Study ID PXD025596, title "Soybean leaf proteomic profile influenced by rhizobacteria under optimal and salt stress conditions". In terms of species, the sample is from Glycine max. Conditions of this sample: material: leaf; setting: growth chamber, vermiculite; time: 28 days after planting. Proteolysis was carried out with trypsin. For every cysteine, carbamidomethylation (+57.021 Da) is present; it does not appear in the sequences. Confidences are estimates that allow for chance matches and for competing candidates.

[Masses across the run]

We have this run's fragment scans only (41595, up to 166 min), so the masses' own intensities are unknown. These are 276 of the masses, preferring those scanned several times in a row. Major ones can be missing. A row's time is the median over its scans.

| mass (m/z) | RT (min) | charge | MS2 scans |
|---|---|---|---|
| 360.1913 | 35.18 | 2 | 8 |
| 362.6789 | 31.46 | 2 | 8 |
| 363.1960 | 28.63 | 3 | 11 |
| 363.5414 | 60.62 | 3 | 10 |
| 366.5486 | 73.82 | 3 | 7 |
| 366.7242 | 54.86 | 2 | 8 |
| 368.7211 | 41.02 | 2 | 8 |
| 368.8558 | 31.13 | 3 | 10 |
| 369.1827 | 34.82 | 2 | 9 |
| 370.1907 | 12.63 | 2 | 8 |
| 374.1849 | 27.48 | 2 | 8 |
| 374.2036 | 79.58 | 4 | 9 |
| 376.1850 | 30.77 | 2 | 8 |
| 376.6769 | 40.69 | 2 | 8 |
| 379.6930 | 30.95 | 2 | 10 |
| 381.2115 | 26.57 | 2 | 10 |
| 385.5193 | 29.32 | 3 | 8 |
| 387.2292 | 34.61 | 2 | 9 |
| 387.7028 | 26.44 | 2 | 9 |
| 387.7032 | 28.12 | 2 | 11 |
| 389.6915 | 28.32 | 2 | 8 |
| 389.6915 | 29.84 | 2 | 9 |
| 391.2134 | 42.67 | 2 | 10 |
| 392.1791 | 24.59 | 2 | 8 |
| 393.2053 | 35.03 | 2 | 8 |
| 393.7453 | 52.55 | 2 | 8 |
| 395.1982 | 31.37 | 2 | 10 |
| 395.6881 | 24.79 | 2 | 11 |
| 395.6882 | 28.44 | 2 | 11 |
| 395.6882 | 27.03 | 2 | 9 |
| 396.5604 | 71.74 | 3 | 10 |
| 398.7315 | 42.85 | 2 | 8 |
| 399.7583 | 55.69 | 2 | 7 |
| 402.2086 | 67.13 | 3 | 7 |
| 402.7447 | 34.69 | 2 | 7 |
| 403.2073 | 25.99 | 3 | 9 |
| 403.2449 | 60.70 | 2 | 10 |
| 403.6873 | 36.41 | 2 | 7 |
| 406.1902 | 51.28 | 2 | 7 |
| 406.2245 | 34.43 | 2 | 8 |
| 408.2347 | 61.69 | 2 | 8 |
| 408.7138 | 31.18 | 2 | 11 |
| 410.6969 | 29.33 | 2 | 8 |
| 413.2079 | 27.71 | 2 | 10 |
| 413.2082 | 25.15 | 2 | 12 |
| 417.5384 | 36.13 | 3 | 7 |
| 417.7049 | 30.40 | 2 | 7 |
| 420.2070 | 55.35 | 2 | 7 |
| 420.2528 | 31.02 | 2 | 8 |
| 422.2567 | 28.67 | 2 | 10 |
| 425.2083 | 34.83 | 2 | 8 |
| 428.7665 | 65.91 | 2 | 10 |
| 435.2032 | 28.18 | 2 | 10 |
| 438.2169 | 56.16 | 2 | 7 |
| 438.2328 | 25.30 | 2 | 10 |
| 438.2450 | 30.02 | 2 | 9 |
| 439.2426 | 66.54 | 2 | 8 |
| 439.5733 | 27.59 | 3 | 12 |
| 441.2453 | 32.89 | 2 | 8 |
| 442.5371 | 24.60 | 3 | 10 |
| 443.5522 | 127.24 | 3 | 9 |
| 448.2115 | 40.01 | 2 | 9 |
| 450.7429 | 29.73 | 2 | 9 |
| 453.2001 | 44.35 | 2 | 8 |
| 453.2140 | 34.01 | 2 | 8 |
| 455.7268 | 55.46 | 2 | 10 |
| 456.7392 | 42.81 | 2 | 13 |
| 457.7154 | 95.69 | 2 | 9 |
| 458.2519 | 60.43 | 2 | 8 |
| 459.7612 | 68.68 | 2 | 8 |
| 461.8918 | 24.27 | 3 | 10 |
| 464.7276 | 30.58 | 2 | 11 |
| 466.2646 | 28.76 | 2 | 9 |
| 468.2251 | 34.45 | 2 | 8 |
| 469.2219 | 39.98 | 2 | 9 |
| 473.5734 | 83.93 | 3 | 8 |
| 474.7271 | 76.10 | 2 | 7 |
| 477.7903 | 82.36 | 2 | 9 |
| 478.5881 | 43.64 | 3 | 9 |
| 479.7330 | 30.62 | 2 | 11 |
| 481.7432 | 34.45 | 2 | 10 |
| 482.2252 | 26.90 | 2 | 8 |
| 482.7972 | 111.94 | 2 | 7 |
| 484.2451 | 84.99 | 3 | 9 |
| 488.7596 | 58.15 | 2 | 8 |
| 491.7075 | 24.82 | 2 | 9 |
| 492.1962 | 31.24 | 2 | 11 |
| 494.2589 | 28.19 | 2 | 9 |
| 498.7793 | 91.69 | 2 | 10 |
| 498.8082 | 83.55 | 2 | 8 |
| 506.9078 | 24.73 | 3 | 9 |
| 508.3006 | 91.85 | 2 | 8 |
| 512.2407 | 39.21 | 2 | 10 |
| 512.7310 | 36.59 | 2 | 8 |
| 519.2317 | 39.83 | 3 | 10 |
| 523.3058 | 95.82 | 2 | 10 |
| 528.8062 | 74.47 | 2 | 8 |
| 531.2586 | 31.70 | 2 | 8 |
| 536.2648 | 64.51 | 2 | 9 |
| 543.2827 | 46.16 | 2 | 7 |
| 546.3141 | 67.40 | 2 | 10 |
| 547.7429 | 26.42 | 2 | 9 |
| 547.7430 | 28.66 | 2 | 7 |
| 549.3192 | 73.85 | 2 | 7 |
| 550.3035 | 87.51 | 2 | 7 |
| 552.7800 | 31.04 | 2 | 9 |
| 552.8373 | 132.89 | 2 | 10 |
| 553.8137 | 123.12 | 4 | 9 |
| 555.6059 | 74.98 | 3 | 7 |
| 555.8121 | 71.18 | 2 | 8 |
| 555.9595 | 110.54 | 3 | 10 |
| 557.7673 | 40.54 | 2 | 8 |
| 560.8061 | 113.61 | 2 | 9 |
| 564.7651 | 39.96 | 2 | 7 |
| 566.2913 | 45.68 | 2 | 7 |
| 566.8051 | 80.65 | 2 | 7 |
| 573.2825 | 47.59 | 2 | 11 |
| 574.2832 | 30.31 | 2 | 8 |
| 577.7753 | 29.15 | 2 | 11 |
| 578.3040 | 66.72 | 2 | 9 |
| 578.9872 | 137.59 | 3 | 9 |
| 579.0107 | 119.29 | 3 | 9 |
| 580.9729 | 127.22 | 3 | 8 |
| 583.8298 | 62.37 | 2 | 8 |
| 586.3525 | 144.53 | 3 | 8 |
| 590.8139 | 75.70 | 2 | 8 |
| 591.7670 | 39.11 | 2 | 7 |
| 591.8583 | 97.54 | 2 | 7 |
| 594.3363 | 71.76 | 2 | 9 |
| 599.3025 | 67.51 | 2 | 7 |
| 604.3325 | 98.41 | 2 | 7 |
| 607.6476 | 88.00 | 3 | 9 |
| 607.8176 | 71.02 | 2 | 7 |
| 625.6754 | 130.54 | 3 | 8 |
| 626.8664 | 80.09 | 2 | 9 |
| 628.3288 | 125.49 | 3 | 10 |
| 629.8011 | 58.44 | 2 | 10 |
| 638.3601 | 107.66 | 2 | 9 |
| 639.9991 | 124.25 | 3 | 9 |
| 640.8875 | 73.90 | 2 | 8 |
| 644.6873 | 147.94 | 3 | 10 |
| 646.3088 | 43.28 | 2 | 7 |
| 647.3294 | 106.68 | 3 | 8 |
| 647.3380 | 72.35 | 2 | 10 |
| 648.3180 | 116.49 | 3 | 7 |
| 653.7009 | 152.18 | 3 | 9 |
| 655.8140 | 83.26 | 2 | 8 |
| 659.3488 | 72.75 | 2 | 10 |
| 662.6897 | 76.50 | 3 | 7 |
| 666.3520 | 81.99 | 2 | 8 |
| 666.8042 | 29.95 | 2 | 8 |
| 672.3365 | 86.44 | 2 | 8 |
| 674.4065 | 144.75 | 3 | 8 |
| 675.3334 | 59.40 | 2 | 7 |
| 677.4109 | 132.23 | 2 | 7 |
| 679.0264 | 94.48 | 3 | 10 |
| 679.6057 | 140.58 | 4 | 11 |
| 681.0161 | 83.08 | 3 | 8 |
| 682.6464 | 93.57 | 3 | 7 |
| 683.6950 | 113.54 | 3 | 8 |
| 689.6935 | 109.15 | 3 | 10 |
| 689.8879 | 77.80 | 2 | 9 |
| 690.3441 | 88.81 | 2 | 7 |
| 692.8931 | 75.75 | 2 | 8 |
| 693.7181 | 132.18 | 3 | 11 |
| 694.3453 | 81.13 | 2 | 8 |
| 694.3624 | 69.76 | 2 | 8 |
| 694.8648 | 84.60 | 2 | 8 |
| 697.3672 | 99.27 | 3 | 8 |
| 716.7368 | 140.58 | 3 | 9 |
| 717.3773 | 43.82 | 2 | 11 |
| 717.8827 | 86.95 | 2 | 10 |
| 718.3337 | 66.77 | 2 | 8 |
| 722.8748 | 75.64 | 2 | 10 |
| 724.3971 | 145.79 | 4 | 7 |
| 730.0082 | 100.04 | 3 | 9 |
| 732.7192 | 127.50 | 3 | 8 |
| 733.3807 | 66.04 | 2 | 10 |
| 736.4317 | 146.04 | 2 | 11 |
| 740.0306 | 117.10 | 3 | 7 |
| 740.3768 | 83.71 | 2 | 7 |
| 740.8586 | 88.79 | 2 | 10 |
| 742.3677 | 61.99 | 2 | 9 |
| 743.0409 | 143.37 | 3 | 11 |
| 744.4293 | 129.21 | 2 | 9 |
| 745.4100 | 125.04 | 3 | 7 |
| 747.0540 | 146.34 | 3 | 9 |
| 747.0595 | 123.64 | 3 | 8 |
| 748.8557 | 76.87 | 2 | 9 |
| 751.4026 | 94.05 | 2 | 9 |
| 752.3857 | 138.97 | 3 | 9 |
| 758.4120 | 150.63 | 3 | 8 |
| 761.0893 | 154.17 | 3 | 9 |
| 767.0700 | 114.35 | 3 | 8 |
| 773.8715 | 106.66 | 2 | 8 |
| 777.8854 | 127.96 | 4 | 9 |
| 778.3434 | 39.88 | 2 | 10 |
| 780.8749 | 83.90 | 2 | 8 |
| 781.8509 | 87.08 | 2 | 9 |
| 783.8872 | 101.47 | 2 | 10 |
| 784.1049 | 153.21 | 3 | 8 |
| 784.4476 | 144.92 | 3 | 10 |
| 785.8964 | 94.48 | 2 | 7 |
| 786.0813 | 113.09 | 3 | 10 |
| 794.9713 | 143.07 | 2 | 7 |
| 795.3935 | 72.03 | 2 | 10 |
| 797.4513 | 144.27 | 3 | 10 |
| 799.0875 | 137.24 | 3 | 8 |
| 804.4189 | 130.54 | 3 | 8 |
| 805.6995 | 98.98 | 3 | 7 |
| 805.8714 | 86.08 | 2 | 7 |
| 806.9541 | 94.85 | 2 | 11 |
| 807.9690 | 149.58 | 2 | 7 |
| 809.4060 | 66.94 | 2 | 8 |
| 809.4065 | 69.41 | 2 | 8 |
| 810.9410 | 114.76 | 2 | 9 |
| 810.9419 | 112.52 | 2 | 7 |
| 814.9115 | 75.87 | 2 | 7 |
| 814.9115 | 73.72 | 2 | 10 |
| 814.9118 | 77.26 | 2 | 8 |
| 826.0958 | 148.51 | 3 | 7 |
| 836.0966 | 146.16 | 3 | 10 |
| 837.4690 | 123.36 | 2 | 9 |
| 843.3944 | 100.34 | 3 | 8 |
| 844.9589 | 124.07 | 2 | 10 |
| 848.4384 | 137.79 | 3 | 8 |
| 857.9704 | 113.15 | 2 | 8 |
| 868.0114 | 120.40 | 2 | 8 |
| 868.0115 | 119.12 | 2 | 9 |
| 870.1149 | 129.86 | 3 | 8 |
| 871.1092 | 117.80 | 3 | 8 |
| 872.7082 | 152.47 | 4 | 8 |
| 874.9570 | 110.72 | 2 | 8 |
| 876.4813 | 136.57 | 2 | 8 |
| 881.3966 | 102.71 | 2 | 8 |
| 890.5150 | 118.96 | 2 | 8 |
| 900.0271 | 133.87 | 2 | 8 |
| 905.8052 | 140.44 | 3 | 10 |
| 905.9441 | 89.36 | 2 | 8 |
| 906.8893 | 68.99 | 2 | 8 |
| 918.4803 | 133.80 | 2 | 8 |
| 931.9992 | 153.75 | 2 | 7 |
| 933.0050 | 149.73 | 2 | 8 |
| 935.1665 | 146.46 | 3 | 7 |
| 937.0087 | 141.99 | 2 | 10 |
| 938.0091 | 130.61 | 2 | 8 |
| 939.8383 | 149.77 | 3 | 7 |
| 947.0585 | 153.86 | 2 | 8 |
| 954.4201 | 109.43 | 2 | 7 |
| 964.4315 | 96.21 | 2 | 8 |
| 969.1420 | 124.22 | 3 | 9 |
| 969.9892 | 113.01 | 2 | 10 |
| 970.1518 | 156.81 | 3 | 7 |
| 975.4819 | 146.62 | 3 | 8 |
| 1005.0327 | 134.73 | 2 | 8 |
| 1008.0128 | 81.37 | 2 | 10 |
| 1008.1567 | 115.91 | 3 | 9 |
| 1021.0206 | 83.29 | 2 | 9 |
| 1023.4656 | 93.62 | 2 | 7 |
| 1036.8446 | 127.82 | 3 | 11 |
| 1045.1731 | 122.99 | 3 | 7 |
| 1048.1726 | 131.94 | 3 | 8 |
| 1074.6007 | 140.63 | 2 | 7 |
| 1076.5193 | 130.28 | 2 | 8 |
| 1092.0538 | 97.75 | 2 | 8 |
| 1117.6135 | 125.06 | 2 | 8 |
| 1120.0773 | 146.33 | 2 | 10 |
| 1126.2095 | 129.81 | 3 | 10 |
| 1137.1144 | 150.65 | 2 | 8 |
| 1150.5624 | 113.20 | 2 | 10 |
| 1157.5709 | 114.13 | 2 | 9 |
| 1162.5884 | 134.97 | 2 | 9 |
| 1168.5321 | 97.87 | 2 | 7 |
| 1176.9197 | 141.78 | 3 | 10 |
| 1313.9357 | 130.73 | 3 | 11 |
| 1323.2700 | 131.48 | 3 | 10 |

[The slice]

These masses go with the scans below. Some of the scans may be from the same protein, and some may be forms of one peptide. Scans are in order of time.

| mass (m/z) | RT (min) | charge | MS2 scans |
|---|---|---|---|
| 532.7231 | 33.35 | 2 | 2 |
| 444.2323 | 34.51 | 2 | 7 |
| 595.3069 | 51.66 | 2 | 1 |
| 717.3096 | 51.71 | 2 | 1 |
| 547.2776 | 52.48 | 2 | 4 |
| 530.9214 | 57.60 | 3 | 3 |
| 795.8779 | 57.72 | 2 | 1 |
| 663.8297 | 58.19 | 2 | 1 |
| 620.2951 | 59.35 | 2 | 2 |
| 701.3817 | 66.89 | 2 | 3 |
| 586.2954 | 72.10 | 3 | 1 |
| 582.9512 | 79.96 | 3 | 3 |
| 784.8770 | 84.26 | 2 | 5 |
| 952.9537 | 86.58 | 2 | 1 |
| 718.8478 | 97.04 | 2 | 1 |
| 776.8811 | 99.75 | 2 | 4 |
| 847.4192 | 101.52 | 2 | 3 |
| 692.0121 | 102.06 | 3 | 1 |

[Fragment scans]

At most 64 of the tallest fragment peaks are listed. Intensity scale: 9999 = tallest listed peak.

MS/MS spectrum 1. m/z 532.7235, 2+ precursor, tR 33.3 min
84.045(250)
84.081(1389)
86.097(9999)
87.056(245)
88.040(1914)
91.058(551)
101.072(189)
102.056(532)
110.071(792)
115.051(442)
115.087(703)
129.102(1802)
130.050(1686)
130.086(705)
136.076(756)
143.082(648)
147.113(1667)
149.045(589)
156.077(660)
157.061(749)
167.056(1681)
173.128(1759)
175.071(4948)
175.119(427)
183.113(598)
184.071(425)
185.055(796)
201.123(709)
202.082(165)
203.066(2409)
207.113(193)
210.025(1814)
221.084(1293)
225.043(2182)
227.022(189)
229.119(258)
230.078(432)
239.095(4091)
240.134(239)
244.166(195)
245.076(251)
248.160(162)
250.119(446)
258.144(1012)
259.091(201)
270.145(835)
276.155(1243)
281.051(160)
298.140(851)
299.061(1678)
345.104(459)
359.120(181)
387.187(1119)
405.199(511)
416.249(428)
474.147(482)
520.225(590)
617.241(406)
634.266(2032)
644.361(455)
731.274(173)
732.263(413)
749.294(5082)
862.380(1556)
Explained peaks: {"84.05": "imm E-H2O", "84.08": "imm K-NH3", "86.10": "imm L/I", "87.06": "imm N", "88.04": "a1", "102.06": "imm E", "129.10": "y1-H2O", "130.09": "y1-NH3", "147.11": "y1", "173.13": "internal SL-CO", "175.07": "a2", "183.11": "internal SL-H2O", "185.06": "b2-H2O", "201.12": "internal SL", "202.08": "internal DN-CO", "203.07": "b2", "229.12": "internal LD", "230.08": "internal DN", "245.08": "internal DE", "258.14": "y2-H2O", "259.09": "internal EE", "276.16": "y2", "298.14": "b3-H2O", "345.10": "internal DND", "359.12": "internal NDE", "387.19": "y3-H2O", "405.20": "y3", "474.15": "internal DNDE", "520.23": "y4", "617.24": "y5-NH3", "634.27": "y5", "732.26": "y6-NH3", "749.29": "y6", "862.38": "y7"}
Peptide call: DSLDNDEEK - almost certain, 99%
Protein: RuBisCO large subunit-binding protein subunit beta, chloroplastic (LOC100777674, A0A0R0IU60)

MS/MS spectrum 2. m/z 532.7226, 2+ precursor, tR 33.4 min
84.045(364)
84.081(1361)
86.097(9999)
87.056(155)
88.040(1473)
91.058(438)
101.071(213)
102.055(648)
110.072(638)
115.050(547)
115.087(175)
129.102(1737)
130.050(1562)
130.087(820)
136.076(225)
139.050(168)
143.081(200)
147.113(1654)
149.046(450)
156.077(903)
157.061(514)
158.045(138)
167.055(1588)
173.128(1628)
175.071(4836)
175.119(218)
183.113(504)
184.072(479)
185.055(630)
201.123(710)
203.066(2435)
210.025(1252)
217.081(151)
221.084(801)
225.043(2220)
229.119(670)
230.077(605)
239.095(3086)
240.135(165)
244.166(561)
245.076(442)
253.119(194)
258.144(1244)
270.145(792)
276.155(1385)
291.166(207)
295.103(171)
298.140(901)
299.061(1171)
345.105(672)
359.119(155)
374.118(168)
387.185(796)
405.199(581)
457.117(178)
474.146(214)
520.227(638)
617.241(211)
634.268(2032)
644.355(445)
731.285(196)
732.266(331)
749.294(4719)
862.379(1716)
The same precursor as scan 1 and at about the same time. Recurring here: that scan's b2, y1, y2, y3, y4, y5, y6 and y7.
Explained peaks: {"84.05": "imm E-H2O", "84.08": "imm K-NH3", "86.10": "imm L/I", "87.06": "imm N", "88.04": "a1", "102.06": "imm E", "129.10": "y1-H2O", "130.09": "y1-NH3", "147.11": "y1", "173.13": "internal SL-CO", "175.07": "a2", "183.11": "internal SL-H2O", "185.06": "b2-H2O", "201.12": "internal SL", "203.07": "b2", "217.08": "internal DE-CO", "229.12": "internal LD", "230.08": "internal DN", "245.08": "internal DE", "258.14": "y2-H2O", "276.16": "y2", "298.14": "b3-H2O", "345.11": "internal DND", "359.12": "internal NDE", "374.12": "internal DEE", "387.19": "y3-H2O", "405.20": "y3", "474.15": "internal DNDE", "520.23": "y4", "617.24": "y5-NH3", "634.27": "y5", "731.29": "y6-H2O", "732.27": "y6-NH3", "749.29": "y6", "862.38": "y7"}
Peptide call: DSLDNDEEK - almost certain, 99%
Protein: RuBisCO large subunit-binding protein subunit beta, chloroplastic (LOC100777674, A0A0R0IU60)

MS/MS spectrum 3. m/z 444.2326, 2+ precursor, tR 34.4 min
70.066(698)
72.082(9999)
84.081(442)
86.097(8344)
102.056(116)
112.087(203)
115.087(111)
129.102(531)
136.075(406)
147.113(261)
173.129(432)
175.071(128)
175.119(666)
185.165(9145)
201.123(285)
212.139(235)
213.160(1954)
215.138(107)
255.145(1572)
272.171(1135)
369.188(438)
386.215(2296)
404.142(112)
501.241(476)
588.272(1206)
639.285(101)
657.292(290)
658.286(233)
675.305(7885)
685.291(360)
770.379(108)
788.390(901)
Explained peaks: {"70.07": "imm P", "72.08": "imm V", "86.10": "imm L/I", "112.09": "imm R-NH3", "173.13": "internal LS-CO", "175.07": "internal SS", "175.12": "y1", "185.17": "a2", "201.12": "internal LS", "213.16": "b2", "255.15": "y2-NH3", "272.17": "y2", "369.19": "y3-NH3", "386.22": "y3", "404.14": "internal SSDN", "501.24": "y4", "588.27": "y5", "657.29": "y6-H2O", "658.29": "y6-NH3", "675.31": "y6", "770.38": "y7-H2O", "788.39": "y7"}
Peptide call: VLSSDNPR - almost certain, 99%
Protein: RuBisCO large subunit-binding protein subunit beta, chloroplastic (LOC100777674, A0A0R0IU60)

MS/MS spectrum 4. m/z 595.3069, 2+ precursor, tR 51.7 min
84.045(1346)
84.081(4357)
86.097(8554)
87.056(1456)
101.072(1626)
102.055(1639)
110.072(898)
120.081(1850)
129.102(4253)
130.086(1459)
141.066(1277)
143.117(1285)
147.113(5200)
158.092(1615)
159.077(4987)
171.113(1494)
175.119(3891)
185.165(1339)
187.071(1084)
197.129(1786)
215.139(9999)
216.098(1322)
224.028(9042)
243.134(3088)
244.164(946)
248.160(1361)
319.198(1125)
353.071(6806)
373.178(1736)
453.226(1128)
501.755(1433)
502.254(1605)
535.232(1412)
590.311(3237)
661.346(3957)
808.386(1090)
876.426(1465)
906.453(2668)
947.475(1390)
Explained peaks: {"84.05": "imm E-H2O", "84.08": "imm K-NH3", "86.10": "imm L/I", "101.07": "imm Q", "102.06": "a1", "129.10": "y1-H2O", "130.09": "y1-NH3", "141.07": "internal AS-H2O", "147.11": "y1", "159.08": "internal AS", "215.14": "a2", "216.10": "internal SQ", "243.13": "b2", "248.16": "y2", "319.20": "y3", "502.25": "y5-NH3", "590.31": "y6", "661.35": "y7", "876.43": "y9", "947.48": "y10"}
Peptide call: ELASQAAAEATK - almost certain, 99%
Protein: ATP-dependent RNA helicase (LOC100799999, K7MEV8)

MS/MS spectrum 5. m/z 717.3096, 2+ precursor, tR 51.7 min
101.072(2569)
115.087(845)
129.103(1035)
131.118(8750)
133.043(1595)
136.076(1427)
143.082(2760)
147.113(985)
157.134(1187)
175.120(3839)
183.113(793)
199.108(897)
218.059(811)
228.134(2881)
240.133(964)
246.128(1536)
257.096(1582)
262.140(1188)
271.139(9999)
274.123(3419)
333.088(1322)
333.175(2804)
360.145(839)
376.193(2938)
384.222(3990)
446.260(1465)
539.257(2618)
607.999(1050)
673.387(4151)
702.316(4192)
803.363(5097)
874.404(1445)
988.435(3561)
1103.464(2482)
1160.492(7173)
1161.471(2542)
Explained peaks: {"133.04": "imm C(cam)", "136.08": "imm Y", "175.12": "y1", "218.06": "internal CG", "246.13": "a2", "274.12": "b2", "333.09": "internal CGD", "376.19": "y3", "539.26": "y4", "702.32": "y5", "803.36": "y6", "874.40": "y7", "988.44": "y8", "1103.46": "y9", "1160.49": "y10"}
Peptide call: LCGDNATYYSNR - almost certain, 99%
Protein: Amidase domain-containing protein (LOC100786059, I1KQK6)

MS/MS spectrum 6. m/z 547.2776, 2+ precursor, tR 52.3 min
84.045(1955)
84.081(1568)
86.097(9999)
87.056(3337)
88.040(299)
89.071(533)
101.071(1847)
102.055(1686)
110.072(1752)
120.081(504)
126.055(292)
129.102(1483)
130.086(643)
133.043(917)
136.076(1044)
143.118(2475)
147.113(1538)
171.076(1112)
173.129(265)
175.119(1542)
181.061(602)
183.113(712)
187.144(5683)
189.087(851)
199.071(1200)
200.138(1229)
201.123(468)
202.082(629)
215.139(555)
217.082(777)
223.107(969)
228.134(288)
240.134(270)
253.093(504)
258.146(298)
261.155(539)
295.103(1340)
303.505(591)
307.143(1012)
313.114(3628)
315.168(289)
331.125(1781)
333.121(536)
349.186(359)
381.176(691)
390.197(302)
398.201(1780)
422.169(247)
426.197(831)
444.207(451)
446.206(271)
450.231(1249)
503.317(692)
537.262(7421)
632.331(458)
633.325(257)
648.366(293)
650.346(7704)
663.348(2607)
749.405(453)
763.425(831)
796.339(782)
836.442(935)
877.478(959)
Explained peaks: {"84.05": "imm E-H2O", "86.10": "imm L/I", "87.06": "imm N", "102.06": "a1", "173.13": "internal LS-CO", "175.12": "y1", "183.11": "internal LS-H2O", "189.09": "a2", "199.07": "b2-H2O", "200.14": "internal NI-CO", "201.12": "internal LS", "202.08": "internal SN", "217.08": "b2", "228.13": "internal NI", "313.11": "b3-H2O", "315.17": "internal SNI", "331.13": "b3", "349.19": "y3", "426.20": "b4-H2O", "444.21": "b4", "450.23": "y4", "537.26": "y5", "632.33": "y6-H2O", "633.33": "y6-NH3", "650.35": "y6", "763.43": "y7", "877.48": "y8"}
Peptide call: ESNILSTSSR - almost certain, 99%
Protein: PsbP C-terminal domain-containing protein (LOC100792664, I1JR41)

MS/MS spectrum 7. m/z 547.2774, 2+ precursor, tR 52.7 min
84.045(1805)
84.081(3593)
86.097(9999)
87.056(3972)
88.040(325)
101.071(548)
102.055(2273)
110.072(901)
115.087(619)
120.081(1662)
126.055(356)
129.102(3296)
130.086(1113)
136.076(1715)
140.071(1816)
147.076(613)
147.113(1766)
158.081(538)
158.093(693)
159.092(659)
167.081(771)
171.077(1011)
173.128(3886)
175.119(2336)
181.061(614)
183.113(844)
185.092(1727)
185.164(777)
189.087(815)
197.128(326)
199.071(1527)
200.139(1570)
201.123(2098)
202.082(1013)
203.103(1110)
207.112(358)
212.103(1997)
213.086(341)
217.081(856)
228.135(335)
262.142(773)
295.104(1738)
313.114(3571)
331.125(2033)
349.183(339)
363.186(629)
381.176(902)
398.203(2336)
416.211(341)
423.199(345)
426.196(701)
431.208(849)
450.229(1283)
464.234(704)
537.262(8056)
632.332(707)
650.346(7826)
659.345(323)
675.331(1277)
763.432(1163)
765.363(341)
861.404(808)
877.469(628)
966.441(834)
Same precursor as scan 6 and at about the same time. Recurring here: that scan's b3, y1, y3, y4, y5, y6, y7 and y8.
Explained peaks: {"84.05": "imm E-H2O", "86.10": "imm L/I", "87.06": "imm N", "102.06": "a1", "158.09": "y1-NH3", "173.13": "internal LS-CO", "175.12": "y1", "183.11": "internal LS-H2O", "189.09": "a2", "199.07": "b2-H2O", "200.14": "internal NI-CO", "201.12": "internal LS", "202.08": "internal SN", "217.08": "b2", "228.14": "internal NI", "313.11": "b3-H2O", "331.13": "b3", "349.18": "y3", "426.20": "b4-H2O", "450.23": "y4", "537.26": "y5", "632.33": "y6-H2O", "650.35": "y6", "763.43": "y7", "877.47": "y8"}
Peptide call: ESNILSTSSR - almost certain, 99%
Protein: PsbP C-terminal domain-containing protein (LOC100792664, I1JR41)

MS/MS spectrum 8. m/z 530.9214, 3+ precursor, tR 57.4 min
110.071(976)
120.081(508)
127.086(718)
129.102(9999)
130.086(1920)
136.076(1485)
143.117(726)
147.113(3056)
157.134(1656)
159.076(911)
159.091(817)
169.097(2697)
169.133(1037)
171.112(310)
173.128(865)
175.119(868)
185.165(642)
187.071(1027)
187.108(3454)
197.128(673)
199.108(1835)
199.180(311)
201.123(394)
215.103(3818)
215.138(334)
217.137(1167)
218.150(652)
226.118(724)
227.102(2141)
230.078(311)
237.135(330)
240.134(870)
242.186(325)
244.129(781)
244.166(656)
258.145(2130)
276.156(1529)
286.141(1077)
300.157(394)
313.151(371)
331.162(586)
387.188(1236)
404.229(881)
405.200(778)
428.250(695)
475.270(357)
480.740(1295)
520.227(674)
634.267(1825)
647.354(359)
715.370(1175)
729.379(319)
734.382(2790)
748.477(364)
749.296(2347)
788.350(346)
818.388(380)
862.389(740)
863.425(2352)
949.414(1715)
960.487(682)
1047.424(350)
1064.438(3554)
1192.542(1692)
Compared with scan 1, this peptide measures about 526.31 Da heavier. Recurring here: that scan's y1, y2, y3, y4, y5, y6 and y7. Moved by the same mass: that scan's b2 to 729.38 (b7 here).
Explained peaks: {"129.10": "y1-H2O", "130.09": "y1-NH3", "147.11": "y1", "187.11": "a2", "215.10": "b2", "258.15": "a3", "276.16": "y2", "286.14": "b3", "300.16": "internal DAI", "313.15": "internal KDS-H2O", "331.16": "internal KDS", "387.19": "y3-H2O", "405.20": "y3", "428.25": "internal DAIK", "520.23": "y4", "634.27": "y5", "729.38": "b7", "749.30": "y6", "862.39": "y7", "949.41": "y8", "1047.42": "y9-NH3", "1064.44": "y9", "1192.54": "y10"}
Peptide call: VDAIKDSLDNDEEK - almost certain, 99%
Protein: RuBisCO large subunit-binding protein subunit beta, chloroplastic (LOC100777674, A0A0R0IU60)
Further peaks fit a co-eluting peptide: VPESTAAWAK (2+, m/z 530.28): b2 197.13, y2 218.15, y3 404.23, y4 475.27, y6 647.35, y7 734.38, y8 863.43, y9 960.49

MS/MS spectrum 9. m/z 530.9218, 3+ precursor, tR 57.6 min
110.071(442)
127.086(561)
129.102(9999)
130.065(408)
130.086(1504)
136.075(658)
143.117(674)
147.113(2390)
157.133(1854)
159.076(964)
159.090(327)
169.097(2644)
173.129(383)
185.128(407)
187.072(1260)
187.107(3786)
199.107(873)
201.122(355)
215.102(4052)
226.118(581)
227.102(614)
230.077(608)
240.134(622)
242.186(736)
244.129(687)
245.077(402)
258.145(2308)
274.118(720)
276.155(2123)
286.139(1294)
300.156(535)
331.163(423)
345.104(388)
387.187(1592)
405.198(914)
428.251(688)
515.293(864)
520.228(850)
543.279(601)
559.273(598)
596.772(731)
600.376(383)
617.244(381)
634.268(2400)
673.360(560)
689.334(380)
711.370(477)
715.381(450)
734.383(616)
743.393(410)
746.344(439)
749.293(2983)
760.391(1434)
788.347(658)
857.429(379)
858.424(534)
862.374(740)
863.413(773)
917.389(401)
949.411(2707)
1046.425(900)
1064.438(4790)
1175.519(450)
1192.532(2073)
Same precursor as scan 8 and at about the same time. The peaks in common include that scan's y3, y4, y5, y6, y7, y8, y9 and y10.
Explained peaks: {"129.10": "y1-H2O", "130.09": "y1-NH3", "147.11": "y1", "157.13": "internal AI-CO", "159.08": "internal DA-CO", "173.13": "internal SL-CO", "185.13": "internal AI", "187.07": "internal DA", "187.11": "a2", "201.12": "internal SL", "215.10": "b2", "230.08": "internal DN", "242.19": "internal IK", "244.13": "internal KD", "245.08": "internal DE", "258.15": "a3", "276.16": "y2", "286.14": "b3", "300.16": "internal DAI", "331.16": "internal KDS", "345.10": "internal DND", "387.19": "y3-H2O", "405.20": "y3", "428.25": "internal DAIK", "520.23": "y4", "596.77": "y10^2+", "617.24": "y5-NH3", "634.27": "y5", "711.37": "b7-H2O", "746.34": "y13^2+", "749.29": "y6", "862.37": "y7", "949.41": "y8", "1046.43": "y9-H2O", "1064.44": "y9", "1192.53": "y10"}
Peptide call: VDAIKDSLDNDEEK - almost certain, 99%
Protein: RuBisCO large subunit-binding protein subunit beta, chloroplastic (LOC100777674, A0A0R0IU60)

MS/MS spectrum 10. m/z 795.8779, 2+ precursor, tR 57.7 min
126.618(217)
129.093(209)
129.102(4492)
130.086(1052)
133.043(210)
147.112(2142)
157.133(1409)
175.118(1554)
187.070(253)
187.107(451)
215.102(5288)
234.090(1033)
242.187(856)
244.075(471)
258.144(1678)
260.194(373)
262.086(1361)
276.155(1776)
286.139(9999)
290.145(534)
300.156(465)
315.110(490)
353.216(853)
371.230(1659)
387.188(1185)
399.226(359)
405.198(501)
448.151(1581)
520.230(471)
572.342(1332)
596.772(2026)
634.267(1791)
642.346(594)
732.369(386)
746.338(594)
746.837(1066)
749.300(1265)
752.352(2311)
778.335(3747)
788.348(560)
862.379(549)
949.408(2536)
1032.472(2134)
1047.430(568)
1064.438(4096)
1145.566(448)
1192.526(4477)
Same neutral mass as scan 8, in a different charge state and at about the same time. Recurring here: that scan's y3, y4, y5, y6, y7, y8, y9 and y10.
Explained peaks: {"129.10": "y1-H2O", "130.09": "y1-NH3", "147.11": "y1", "187.07": "internal DA", "187.11": "a2", "215.10": "b2", "242.19": "internal IK", "258.14": "a3", "276.16": "y2", "286.14": "b3", "300.16": "internal DAI", "371.23": "a4", "387.19": "y3-H2O", "399.23": "b4", "405.20": "y3", "520.23": "y4", "596.77": "y10^2+", "634.27": "y5", "642.35": "b6", "746.34": "y13^2+", "746.84": "y13^2+ 13C", "749.30": "y6", "862.38": "y7", "949.41": "y8", "1064.44": "y9", "1192.53": "y10"}
Peptide call: VDAIKDSLDNDEEK - almost certain, 99%
Protein: RuBisCO large subunit-binding protein subunit beta, chloroplastic (LOC100777674, A0A0R0IU60)

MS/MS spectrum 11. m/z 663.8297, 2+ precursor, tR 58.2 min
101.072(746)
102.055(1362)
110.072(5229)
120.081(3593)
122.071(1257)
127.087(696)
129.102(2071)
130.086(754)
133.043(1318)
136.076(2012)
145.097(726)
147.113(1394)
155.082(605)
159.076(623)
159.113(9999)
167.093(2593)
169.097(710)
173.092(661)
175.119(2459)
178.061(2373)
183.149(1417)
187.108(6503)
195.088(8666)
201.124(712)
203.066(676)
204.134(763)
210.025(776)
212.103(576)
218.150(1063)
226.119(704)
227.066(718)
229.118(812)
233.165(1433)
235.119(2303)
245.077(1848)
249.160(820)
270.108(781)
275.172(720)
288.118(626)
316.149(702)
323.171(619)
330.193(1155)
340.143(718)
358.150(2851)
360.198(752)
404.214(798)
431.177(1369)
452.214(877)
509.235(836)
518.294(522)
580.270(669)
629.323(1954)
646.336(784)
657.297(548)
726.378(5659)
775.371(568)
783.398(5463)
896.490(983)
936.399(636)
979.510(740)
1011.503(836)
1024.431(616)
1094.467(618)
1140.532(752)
Explained peaks: {"101.07": "imm Q", "102.06": "imm E", "129.10": "y1-H2O", "130.09": "y1-NH3", "147.11": "y1", "159.11": "a2", "169.10": "b2-H2O", "187.11": "b2", "204.13": "y2", "275.17": "y3", "316.15": "b3", "323.17": "internal PPQ", "404.21": "y4", "431.18": "b4", "452.21": "internal PPQE", "580.27": "internal PPQEAG", "629.32": "y6", "726.38": "y7", "783.40": "y8", "896.49": "y9", "1011.50": "y10"}
Peptide call: SVEDLGPPQEAGK - almost certain, 99%
Protein: PsbP C-terminal domain-containing protein (LOC100792664, I1JR41)

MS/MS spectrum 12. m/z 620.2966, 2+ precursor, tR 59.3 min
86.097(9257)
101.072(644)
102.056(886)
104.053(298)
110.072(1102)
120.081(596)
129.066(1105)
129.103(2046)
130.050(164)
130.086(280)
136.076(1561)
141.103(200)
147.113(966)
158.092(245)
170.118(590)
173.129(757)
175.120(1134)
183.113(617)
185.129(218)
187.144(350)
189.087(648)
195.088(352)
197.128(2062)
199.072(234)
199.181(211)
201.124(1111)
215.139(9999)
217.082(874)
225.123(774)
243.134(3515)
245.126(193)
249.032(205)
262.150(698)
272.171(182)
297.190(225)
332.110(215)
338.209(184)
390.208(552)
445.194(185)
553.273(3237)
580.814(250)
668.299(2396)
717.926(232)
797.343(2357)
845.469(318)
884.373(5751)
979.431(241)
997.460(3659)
Explained peaks: {"86.10": "imm L/I", "101.07": "imm Q", "102.06": "a1", "136.08": "imm Y", "158.09": "y1-NH3", "173.13": "internal LS-CO", "175.12": "y1", "183.11": "internal LS-H2O", "189.09": "internal SE-CO", "199.07": "internal SE-H2O", "201.12": "internal LS", "215.14": "a2", "217.08": "internal SE", "225.12": "b2-H2O", "243.13": "b2", "245.13": "y2-NH3", "262.15": "y2", "332.11": "internal SED", "338.21": "b3-H2O", "390.21": "y3", "445.19": "internal LSED", "553.27": "y4", "668.30": "y5", "797.34": "y6", "884.37": "y7", "997.46": "y8"}
Peptide call: EILSEDYQSR - almost certain, 99%
Protein: Amidase domain-containing protein (LOC100786059, I1KQK6)

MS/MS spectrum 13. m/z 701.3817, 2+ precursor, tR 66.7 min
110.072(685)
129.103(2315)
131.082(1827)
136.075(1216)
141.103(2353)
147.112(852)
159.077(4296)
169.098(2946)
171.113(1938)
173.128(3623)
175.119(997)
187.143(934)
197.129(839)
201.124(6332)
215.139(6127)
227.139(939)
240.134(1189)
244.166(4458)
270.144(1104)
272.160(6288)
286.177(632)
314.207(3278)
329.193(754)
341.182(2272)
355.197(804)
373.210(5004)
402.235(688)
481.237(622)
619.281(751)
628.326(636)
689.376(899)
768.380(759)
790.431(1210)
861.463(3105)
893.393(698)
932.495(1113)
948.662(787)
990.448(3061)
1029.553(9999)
Explained peaks: {"129.10": "y1-H2O", "131.08": "a2", "141.10": "internal PA-CO", "147.11": "y1", "159.08": "b2", "169.10": "internal PA", "173.13": "internal SL-CO", "187.14": "internal IT-CO", "197.13": "internal IT-H2O", "201.12": "internal SL", "215.14": "internal IT", "227.14": "y2-NH3", "240.13": "internal PAA", "244.17": "y2", "270.14": "internal TPA", "272.16": "b3", "286.18": "internal AIT", "341.18": "internal TPAA", "355.20": "b4-H2O", "373.21": "b4", "402.24": "y4", "689.38": "y7", "790.43": "y8", "861.46": "y9", "932.50": "y10", "1029.55": "y11"}
Peptide call: SAITPAATSSLSAPK - almost certain, 99%
Protein: RRM domain-containing protein (LOC100527187, C6T3K0)

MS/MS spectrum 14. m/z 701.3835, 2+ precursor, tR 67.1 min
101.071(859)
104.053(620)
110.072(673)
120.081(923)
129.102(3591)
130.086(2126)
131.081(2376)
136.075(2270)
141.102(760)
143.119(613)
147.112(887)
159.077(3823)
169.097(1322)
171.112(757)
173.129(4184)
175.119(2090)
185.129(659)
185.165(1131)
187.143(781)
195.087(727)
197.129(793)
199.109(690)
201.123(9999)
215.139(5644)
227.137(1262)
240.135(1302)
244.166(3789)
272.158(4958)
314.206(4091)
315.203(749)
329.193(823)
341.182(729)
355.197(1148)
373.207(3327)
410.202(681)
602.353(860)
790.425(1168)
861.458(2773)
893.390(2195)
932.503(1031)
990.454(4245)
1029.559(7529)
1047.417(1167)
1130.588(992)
Same precursor as scan 13 and at about the same time. The peaks in common include scan 13's b3, b4, y1, y2, y8, y9, y10 and y11.
Explained peaks: {"129.10": "y1-H2O", "130.09": "y1-NH3", "131.08": "a2", "141.10": "internal PA-CO", "147.11": "y1", "159.08": "b2", "169.10": "internal PA", "171.11": "internal TP-CO", "173.13": "internal SL-CO", "185.13": "internal AI", "187.14": "internal IT-CO", "197.13": "internal IT-H2O", "199.11": "internal TP", "201.12": "internal SL", "215.14": "internal IT", "227.14": "y2-NH3", "240.14": "internal PAA", "244.17": "y2", "272.16": "b3", "315.20": "y3", "341.18": "internal TPAA", "355.20": "b4-H2O", "373.21": "b4", "602.35": "y6", "790.43": "y8", "861.46": "y9", "932.50": "y10", "1029.56": "y11", "1130.59": "y12"}
Peptide call: SAITPAATSSLSAPK - almost certain, 99%
Protein: RRM domain-containing protein (LOC100527187, C6T3K0)

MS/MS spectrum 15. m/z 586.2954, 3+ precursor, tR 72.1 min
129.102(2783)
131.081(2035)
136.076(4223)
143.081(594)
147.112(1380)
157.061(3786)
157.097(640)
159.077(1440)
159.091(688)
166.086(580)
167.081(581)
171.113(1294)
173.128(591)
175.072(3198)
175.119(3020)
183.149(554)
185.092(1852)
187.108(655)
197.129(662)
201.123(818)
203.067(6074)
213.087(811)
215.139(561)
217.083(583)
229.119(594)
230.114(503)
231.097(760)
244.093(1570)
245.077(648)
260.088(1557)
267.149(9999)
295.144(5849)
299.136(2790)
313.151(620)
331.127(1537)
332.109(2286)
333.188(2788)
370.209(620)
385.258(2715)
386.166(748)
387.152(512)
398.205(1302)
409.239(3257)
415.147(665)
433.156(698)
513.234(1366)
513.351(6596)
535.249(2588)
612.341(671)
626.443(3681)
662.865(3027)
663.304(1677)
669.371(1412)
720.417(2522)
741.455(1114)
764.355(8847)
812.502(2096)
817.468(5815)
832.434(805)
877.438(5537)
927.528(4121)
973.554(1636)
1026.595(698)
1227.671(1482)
Explained peaks: {"129.10": "y1-H2O", "147.11": "y1", "175.07": "a2", "203.07": "b2", "299.14": "internal PSN", "332.11": "b3", "398.21": "internal PSNV", "415.15": "b4-H2O", "433.16": "b4", "513.23": "internal PSNVD", "513.35": "y4", "662.87": "y12^2+", "741.46": "y6", "812.50": "y7", "927.53": "y8", "1026.60": "y9", "1227.67": "y11"}
Peptide call: SDETPSNVDADIPLRK - almost certain, 99%
Protein: Cytochrome b5 heme-binding domain-containing protein (LOC100791779, I1LDS8)

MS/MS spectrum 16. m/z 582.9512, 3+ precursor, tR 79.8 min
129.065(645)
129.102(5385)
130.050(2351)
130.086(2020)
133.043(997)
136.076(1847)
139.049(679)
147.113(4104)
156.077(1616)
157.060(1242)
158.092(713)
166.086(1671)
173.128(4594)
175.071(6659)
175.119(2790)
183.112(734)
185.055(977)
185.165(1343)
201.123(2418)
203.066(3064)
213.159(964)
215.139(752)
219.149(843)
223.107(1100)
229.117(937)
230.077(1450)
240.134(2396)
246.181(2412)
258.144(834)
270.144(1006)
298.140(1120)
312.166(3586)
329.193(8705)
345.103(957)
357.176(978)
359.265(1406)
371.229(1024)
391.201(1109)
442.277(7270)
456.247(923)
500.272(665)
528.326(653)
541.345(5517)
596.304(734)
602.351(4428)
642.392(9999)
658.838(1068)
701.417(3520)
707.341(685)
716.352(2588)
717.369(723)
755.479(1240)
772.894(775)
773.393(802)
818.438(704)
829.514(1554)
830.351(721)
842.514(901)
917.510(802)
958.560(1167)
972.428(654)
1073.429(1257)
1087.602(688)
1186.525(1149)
Compared with scan 1, this peptide measures about 682.40 Da heavier. Recurring here: scan 1's b2 and y1. Shifted by that mass: scan 1's y2 to 958.56 (y9 here), y3 to 1087.60 (y10 here).
Explained peaks: {"129.10": "y1-H2O", "130.09": "y1-NH3", "147.11": "y1", "175.07": "a2", "185.06": "b2-H2O", "203.07": "b2", "246.18": "y2", "298.14": "b3-H2O", "345.10": "internal DND", "357.18": "internal GADI", "359.27": "y3", "602.35": "y6", "658.84": "y12^2+", "701.42": "y7", "707.34": "y13-H2O^2+", "716.35": "y13^2+", "772.89": "y14^2+", "773.39": "y14^2+ 13C", "829.51": "y8", "958.56": "y9", "1087.60": "y10"}
Peptide call: DSLDNDEEKVGADIVK - almost certain, 99%
Protein: RuBisCO large subunit-binding protein subunit beta, chloroplastic (LOC100777674, A0A0R0IU60)
Further peaks fit a co-eluting peptide: EKLENAGCSLTVLPGR (3+, m/z 581.97): y1 175.12, b2 258.14, y3 329.19, b3 371.23, y4 442.28, b4 500.27, y5 541.35, y6 642.39, y7 755.48, y8 842.51

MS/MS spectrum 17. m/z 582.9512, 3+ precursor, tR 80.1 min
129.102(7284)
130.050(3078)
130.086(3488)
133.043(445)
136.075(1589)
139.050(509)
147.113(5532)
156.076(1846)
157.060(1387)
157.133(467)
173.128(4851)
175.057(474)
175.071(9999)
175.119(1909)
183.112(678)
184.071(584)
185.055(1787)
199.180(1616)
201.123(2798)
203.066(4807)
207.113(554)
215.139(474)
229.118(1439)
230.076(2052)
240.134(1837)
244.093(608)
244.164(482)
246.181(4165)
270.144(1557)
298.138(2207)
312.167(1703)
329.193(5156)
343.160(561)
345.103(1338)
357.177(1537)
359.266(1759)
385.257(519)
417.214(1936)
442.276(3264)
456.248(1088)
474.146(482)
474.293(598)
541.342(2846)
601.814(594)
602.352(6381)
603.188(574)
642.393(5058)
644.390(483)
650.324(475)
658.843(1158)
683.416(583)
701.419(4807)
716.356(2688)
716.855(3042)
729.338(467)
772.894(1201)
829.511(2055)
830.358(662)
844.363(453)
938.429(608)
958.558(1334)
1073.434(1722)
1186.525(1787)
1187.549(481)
The same precursor as scan 16 and at about the same time. Recurring here: scan 16's y3, y6, y7, y8, y9, y12^2+, y13^2+ and y14^2+.
Explained peaks: {"129.10": "y1-H2O", "130.09": "y1-NH3", "147.11": "y1", "173.13": "internal SL-CO", "175.07": "a2", "183.11": "internal SL-H2O", "185.06": "b2-H2O", "201.12": "internal SL", "203.07": "b2", "229.12": "internal LD", "230.08": "internal DN", "244.09": "internal GAD", "246.18": "y2", "298.14": "b3-H2O", "343.16": "internal LDN", "345.10": "internal DND", "357.18": "internal GADI", "359.27": "y3", "474.15": "internal DNDE", "474.29": "y4", "601.81": "y11^2+", "602.35": "y6", "650.32": "y12-NH3^2+", "658.84": "y12^2+", "701.42": "y7", "716.36": "y13^2+", "716.86": "y13^2+ 13C", "772.89": "y14^2+", "829.51": "y8", "958.56": "y9"}
Peptide call: DSLDNDEEKVGADIVK - almost certain, 99%
Protein: RuBisCO large subunit-binding protein subunit beta, chloroplastic (LOC100777674, A0A0R0IU60)
Further peaks fit a co-eluting peptide: EKLENAGCSLTVLPGR (3+, m/z 581.97): y1 175.12, y3 329.19, y4 442.28, y5 541.34, y6 642.39

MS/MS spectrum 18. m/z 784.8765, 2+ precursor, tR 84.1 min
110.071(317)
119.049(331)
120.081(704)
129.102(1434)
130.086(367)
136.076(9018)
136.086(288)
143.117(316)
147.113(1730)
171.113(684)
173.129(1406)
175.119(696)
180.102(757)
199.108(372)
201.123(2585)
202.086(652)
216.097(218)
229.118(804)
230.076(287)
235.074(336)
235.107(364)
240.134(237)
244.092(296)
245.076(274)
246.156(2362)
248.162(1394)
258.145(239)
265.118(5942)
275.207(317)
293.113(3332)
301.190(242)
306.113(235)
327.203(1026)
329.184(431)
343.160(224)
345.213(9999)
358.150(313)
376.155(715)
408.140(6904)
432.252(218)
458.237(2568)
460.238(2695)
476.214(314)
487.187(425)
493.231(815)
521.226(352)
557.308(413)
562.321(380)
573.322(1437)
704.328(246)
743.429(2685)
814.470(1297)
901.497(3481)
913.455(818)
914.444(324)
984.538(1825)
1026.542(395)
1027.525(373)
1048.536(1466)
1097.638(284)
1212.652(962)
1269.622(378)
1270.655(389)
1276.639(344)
Explained peaks: {"129.10": "y1-H2O", "130.09": "y1-NH3", "136.08": "imm Y", "143.12": "internal GI-CO", "147.11": "y1", "171.11": "internal GI", "199.11": "internal PT", "201.12": "internal DL-CO", "216.10": "internal SAG", "229.12": "internal DL", "235.07": "internal M(ox)S", "245.08": "internal ED", "248.16": "y2", "265.12": "a2", "293.11": "b2", "306.11": "internal M(ox)SA", "327.20": "y3-H2O", "329.18": "internal SAGI", "345.21": "y3", "376.16": "internal DLM(ox)", "408.14": "b3", "460.24": "y4", "493.23": "a4", "521.23": "b4", "573.32": "y5", "743.43": "y7", "814.47": "y8", "901.50": "y9", "984.54": "y10-CH4SO", "1048.54": "y10", "1212.65": "y12-CH4SO", "1276.64": "y12"}
Peptide call: YEDLM(ox)SAGIIDPTK - almost certain, 99%
Protein: RuBisCO large subunit-binding protein subunit beta, chloroplastic (LOC100777674, A0A0R0IU60)

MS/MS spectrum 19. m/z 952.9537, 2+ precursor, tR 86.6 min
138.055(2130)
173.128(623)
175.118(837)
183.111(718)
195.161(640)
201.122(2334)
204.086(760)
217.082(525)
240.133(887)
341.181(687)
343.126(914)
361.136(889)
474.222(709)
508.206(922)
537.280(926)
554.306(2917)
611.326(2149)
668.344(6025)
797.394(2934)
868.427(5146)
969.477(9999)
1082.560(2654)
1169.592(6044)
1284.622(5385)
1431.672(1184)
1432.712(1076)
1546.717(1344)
Explained peaks: {"173.13": "a2", "175.12": "y1", "183.11": "b2-H2O", "201.12": "b2", "217.08": "internal TD", "240.13": "b3-H2O", "341.18": "b4-H2O", "361.14": "internal SGTD", "474.22": "b5", "537.28": "y5-NH3", "554.31": "y5", "611.33": "y6", "668.34": "y7", "797.39": "y8", "868.43": "y9", "969.48": "y10", "1082.56": "y11", "1169.59": "y12", "1284.62": "y13", "1431.67": "y14", "1546.72": "y15"}
Peptide call: LSGTDFDSLTAEGGPGPQR - almost certain, 99%
Protein: RRM domain-containing protein (LOC100527187, C6T3K0)

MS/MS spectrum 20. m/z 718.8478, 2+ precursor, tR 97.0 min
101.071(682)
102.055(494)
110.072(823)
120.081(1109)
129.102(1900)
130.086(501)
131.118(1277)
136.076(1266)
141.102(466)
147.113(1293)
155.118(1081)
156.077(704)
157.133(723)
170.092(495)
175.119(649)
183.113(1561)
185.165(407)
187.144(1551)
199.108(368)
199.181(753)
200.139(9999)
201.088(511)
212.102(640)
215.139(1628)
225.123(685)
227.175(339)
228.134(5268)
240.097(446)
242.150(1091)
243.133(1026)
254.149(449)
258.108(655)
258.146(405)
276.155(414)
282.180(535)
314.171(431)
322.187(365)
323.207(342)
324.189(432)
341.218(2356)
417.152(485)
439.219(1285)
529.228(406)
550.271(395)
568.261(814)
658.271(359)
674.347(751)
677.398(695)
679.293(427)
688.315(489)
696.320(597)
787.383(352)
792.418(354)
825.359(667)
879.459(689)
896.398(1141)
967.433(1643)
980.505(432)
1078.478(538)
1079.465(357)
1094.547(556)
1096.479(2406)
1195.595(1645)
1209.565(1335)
Explained peaks: {"101.07": "imm Q", "102.06": "imm E", "129.10": "y1-H2O", "130.09": "y1-NH3", "136.08": "imm Y", "147.11": "y1", "199.18": "internal LI-CO", "200.14": "a2", "201.09": "internal EA", "215.14": "internal IE-CO", "225.12": "internal IE-H2O", "227.18": "internal LI", "228.13": "b2", "240.10": "internal EQ-H2O", "243.13": "internal IE", "258.11": "internal EQ", "258.15": "y2-H2O", "276.16": "y2", "314.17": "internal IEA", "323.21": "b3-H2O", "324.19": "b3-NH3", "341.22": "b3", "439.22": "y3", "568.26": "y4", "679.29": "y5-NH3", "696.32": "y5", "825.36": "y6", "896.40": "y7", "967.43": "y8", "1078.48": "y9-H2O", "1096.48": "y9", "1209.57": "y10"}
Peptide call: NLIEAAEQEYEK - almost certain, 99%
Protein: RuBisCO large subunit-binding protein subunit beta, chloroplastic (LOC100777674, A0A0R0IU60)
Further peaks fit a co-eluting peptide: LQTNTSDLEIFR (2+, m/z 718.88): y1 175.12, b2 242.15, y2 322.19, y5 677.40, y7 879.46, y8 980.51, y9 1094.55, y10 1195.60

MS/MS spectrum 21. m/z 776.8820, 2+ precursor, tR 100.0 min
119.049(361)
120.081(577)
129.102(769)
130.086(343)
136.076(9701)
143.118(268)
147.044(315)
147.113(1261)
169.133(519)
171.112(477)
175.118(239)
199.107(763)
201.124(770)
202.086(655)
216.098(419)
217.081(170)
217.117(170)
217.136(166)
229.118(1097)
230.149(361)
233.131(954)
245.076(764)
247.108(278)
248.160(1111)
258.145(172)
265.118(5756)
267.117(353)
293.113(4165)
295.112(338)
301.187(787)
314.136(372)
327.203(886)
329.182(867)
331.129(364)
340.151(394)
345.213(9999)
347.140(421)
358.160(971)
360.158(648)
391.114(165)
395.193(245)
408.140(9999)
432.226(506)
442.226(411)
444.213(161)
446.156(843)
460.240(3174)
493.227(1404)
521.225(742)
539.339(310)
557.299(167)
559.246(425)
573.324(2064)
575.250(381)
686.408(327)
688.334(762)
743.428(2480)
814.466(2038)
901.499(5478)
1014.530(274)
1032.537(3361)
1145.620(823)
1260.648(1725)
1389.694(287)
Against scan 18, the neutral mass is about 15.99 Da lighter. The peaks in common include that scan's y1, y2, y3, y4, y5, y7, y8 and y9. Shifted by that mass: that scan's y10 to 1032.54, y12 to 1260.65.
Explained peaks: {"129.10": "y1-H2O", "130.09": "y1-NH3", "136.08": "imm Y", "143.12": "internal GI-CO", "147.11": "y1", "171.11": "internal GI", "199.11": "internal PT", "201.12": "internal DL-CO", "216.10": "internal SAG", "217.08": "internal ED-CO", "229.12": "internal DL", "230.15": "y2-H2O", "245.08": "internal ED", "248.16": "y2", "265.12": "a2", "293.11": "b2", "314.14": "internal DPT", "327.20": "y3-H2O", "329.18": "internal SAGI", "340.15": "internal EDL-H2O", "345.21": "y3", "347.14": "internal MSAG", "358.16": "internal EDL", "360.16": "internal DLM", "408.14": "b3", "442.23": "y4-H2O", "460.24": "y4", "493.23": "a4", "521.23": "b4", "573.32": "y5", "686.41": "y6", "743.43": "y7", "814.47": "y8", "901.50": "y9", "1014.53": "y10-H2O", "1032.54": "y10", "1145.62": "y11", "1260.65": "y12", "1389.69": "y13"}
Peptide call: YEDLMSAGIIDPTK - almost certain, 99%
Protein: RuBisCO large subunit-binding protein subunit beta, chloroplastic (LOC100777674, A0A0R0IU60)

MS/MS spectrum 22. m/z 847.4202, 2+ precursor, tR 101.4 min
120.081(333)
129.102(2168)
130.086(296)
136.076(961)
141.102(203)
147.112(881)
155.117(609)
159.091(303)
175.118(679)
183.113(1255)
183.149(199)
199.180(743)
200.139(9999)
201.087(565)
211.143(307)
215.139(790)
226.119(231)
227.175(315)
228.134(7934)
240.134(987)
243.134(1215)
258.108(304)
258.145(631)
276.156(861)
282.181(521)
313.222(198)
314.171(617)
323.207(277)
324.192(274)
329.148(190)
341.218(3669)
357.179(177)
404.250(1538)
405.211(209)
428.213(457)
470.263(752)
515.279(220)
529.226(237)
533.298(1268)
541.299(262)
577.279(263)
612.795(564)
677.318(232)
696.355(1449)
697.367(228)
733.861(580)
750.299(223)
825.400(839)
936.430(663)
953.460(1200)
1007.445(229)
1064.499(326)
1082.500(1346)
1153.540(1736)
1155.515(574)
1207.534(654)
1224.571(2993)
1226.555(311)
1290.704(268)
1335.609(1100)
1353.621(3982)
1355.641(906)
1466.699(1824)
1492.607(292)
Against scan 20, this peptide measures about 257.14 Da heavier. Shared peaks include scan 20's b2, b3, y1 and y2. Shifted by that mass: that scan's y3 to 696.36 (y5 here), y4 to 825.40 (y6 here), y5 to 953.46 (y7 here), y6 to 1082.50 (y8 here), y7 to 1153.54 (y9 here).
Explained peaks: {"129.10": "y1-H2O", "130.09": "y1-NH3", "136.08": "imm Y", "147.11": "y1", "199.18": "internal LI-CO", "200.14": "a2", "201.09": "internal EA", "215.14": "internal IE-CO", "227.18": "internal LI", "228.13": "b2", "243.13": "internal IE", "258.11": "internal EQ", "258.15": "y2-H2O", "276.16": "y2", "313.22": "a3", "314.17": "internal IEA", "323.21": "b3-H2O", "324.19": "b3-NH3", "329.15": "internal AEQ", "341.22": "b3", "404.25": "y3", "470.26": "b4", "515.28": "y4-H2O", "533.30": "y4", "541.30": "b5", "577.28": "y9^2+", "612.80": "y10^2+", "677.32": "y11^2+", "696.36": "y5", "733.86": "y12^2+", "825.40": "y6", "936.43": "y7-NH3", "953.46": "y7", "1064.50": "y8-H2O", "1082.50": "y8", "1153.54": "y9", "1207.53": "y10-NH3", "1224.57": "y10", "1335.61": "y11-H2O", "1353.62": "y11", "1466.70": "y12"}
Peptide call: NLIEAAEQEYEKEK - almost certain, 99%
Protein: RuBisCO large subunit-binding protein subunit beta, chloroplastic (LOC100777674, A0A0R0IU60)

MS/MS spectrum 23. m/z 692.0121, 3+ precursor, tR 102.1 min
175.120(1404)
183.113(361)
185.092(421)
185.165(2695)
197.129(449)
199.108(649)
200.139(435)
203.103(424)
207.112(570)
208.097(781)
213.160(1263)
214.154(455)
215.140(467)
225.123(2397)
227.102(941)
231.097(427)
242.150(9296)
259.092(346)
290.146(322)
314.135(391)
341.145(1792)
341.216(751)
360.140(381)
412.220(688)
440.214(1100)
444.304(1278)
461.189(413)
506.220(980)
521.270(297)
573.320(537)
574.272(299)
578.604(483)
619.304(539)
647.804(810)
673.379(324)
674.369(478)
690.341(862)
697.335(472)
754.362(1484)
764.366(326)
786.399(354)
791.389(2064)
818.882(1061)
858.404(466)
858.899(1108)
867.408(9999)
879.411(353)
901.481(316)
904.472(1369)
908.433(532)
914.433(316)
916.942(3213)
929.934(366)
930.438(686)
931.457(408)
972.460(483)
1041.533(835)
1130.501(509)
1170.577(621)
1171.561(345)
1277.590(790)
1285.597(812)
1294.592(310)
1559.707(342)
Explained peaks: {"175.12": "y1", "197.13": "internal VP", "199.11": "internal PE-CO", "214.15": "a2", "225.12": "b2-NH3", "227.10": "internal PE", "231.10": "internal EE-CO", "242.15": "b2", "259.09": "internal EE", "341.15": "internal PEN", "341.22": "b3", "440.21": "internal VPEN", "444.30": "y3", "574.27": "y9^2+", "578.60": "y14^3+", "647.80": "y10^2+", "673.38": "y5", "697.34": "y11^2+", "754.36": "y12^2+", "818.88": "y13^2+", "858.40": "y14-H2O^2+", "858.90": "y14-NH3^2+", "867.41": "y14^2+", "908.43": "y15-NH3^2+", "914.43": "y7-NH3", "916.94": "y15^2+", "931.46": "y7", "972.46": "y16-NH3^2+", "1130.50": "y9-NH3", "1277.59": "y10-NH3", "1294.59": "y10"}
Peptide call: LQVPENVFSEEENDLRR - almost certain, 99%
Protein: PsbP C-terminal domain-containing protein (LOC100792664, I1JR41)

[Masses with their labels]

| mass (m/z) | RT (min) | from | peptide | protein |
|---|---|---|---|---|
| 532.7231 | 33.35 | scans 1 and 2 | DSLDNDEEK | RuBisCO large subunit-binding protein subunit beta, chloroplastic (A0A0R0IU60) |
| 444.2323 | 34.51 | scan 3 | VLSSDNPR | RuBisCO large subunit-binding protein subunit beta, chloroplastic (A0A0R0IU60) |
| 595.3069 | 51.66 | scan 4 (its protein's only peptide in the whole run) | ELASQAAAEATK | ATP-dependent RNA helicase (K7MEV8) (rests on one peptide) |
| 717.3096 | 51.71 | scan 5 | LCGDNATYYSNR | Amidase domain-containing protein (I1KQK6) |
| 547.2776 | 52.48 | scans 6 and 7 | ESNILSTSSR | PsbP C-terminal domain-containing protein (I1JR41) |
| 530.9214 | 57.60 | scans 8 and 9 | VDAIKDSLDNDEEK | RuBisCO large subunit-binding protein subunit beta, chloroplastic (A0A0R0IU60) |
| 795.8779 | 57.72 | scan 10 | VDAIKDSLDNDEEK | RuBisCO large subunit-binding protein subunit beta, chloroplastic (A0A0R0IU60) |
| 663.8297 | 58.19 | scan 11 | SVEDLGPPQEAGK | PsbP C-terminal domain-containing protein (I1JR41) |
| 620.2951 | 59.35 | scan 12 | EILSEDYQSR | Amidase domain-containing protein (I1KQK6) |
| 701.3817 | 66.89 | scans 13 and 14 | SAITPAATSSLSAPK | RRM domain-containing protein (C6T3K0) |
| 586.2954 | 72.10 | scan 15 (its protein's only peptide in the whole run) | SDETPSNVDADIPLRK | Cytochrome b5 heme-binding domain-containing protein (I1LDS8) (rests on one peptide) |
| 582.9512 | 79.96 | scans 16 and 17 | DSLDNDEEKVGADIVK | RuBisCO large subunit-binding protein subunit beta, chloroplastic (A0A0R0IU60) |
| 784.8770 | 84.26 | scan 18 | YEDLM(ox)SAGIIDPTK | RuBisCO large subunit-binding protein subunit beta, chloroplastic (A0A0R0IU60) |
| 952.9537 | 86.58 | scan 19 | LSGTDFDSLTAEGGPGPQR | RRM domain-containing protein (C6T3K0) |
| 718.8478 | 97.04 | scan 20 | NLIEAAEQEYEK | RuBisCO large subunit-binding protein subunit beta, chloroplastic (A0A0R0IU60) |
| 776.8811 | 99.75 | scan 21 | YEDLMSAGIIDPTK | RuBisCO large subunit-binding protein subunit beta, chloroplastic (A0A0R0IU60) |
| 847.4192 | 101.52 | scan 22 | NLIEAAEQEYEKEK | RuBisCO large subunit-binding protein subunit beta, chloroplastic (A0A0R0IU60) |
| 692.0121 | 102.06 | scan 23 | LQVPENVFSEEENDLRR | PsbP C-terminal domain-containing protein (I1JR41) |

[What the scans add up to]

- Scans 1, 2, 3, 8, 9, 10, 16, 17, 18, 20, 21 and 22: 7 peptides of RuBisCO large subunit-binding protein subunit beta, chloroplastic (LOC100777674, A0A0R0IU60). These scans cover residues 397-410, 472-492, 517-524 and 534-547 of its 592 residues.
- Scans 5 and 12: 2 peptides of Amidase domain-containing protein (LOC100786059, I1KQK6). These scans cover residues 390-399 and 504-515 of its 591 residues.
- Scans 6, 7, 11 and 23: 3 peptides of PsbP C-terminal domain-containing protein (LOC100792664, I1JR41). These scans cover residues 132-144, 164-173 and 230-246 of its 258 residues.
- Scans 13, 14 and 19: 2 peptides of RRM domain-containing protein (LOC100527187, C6T3K0). These scans cover residues 42-56 and 75-93 of its 204 residues.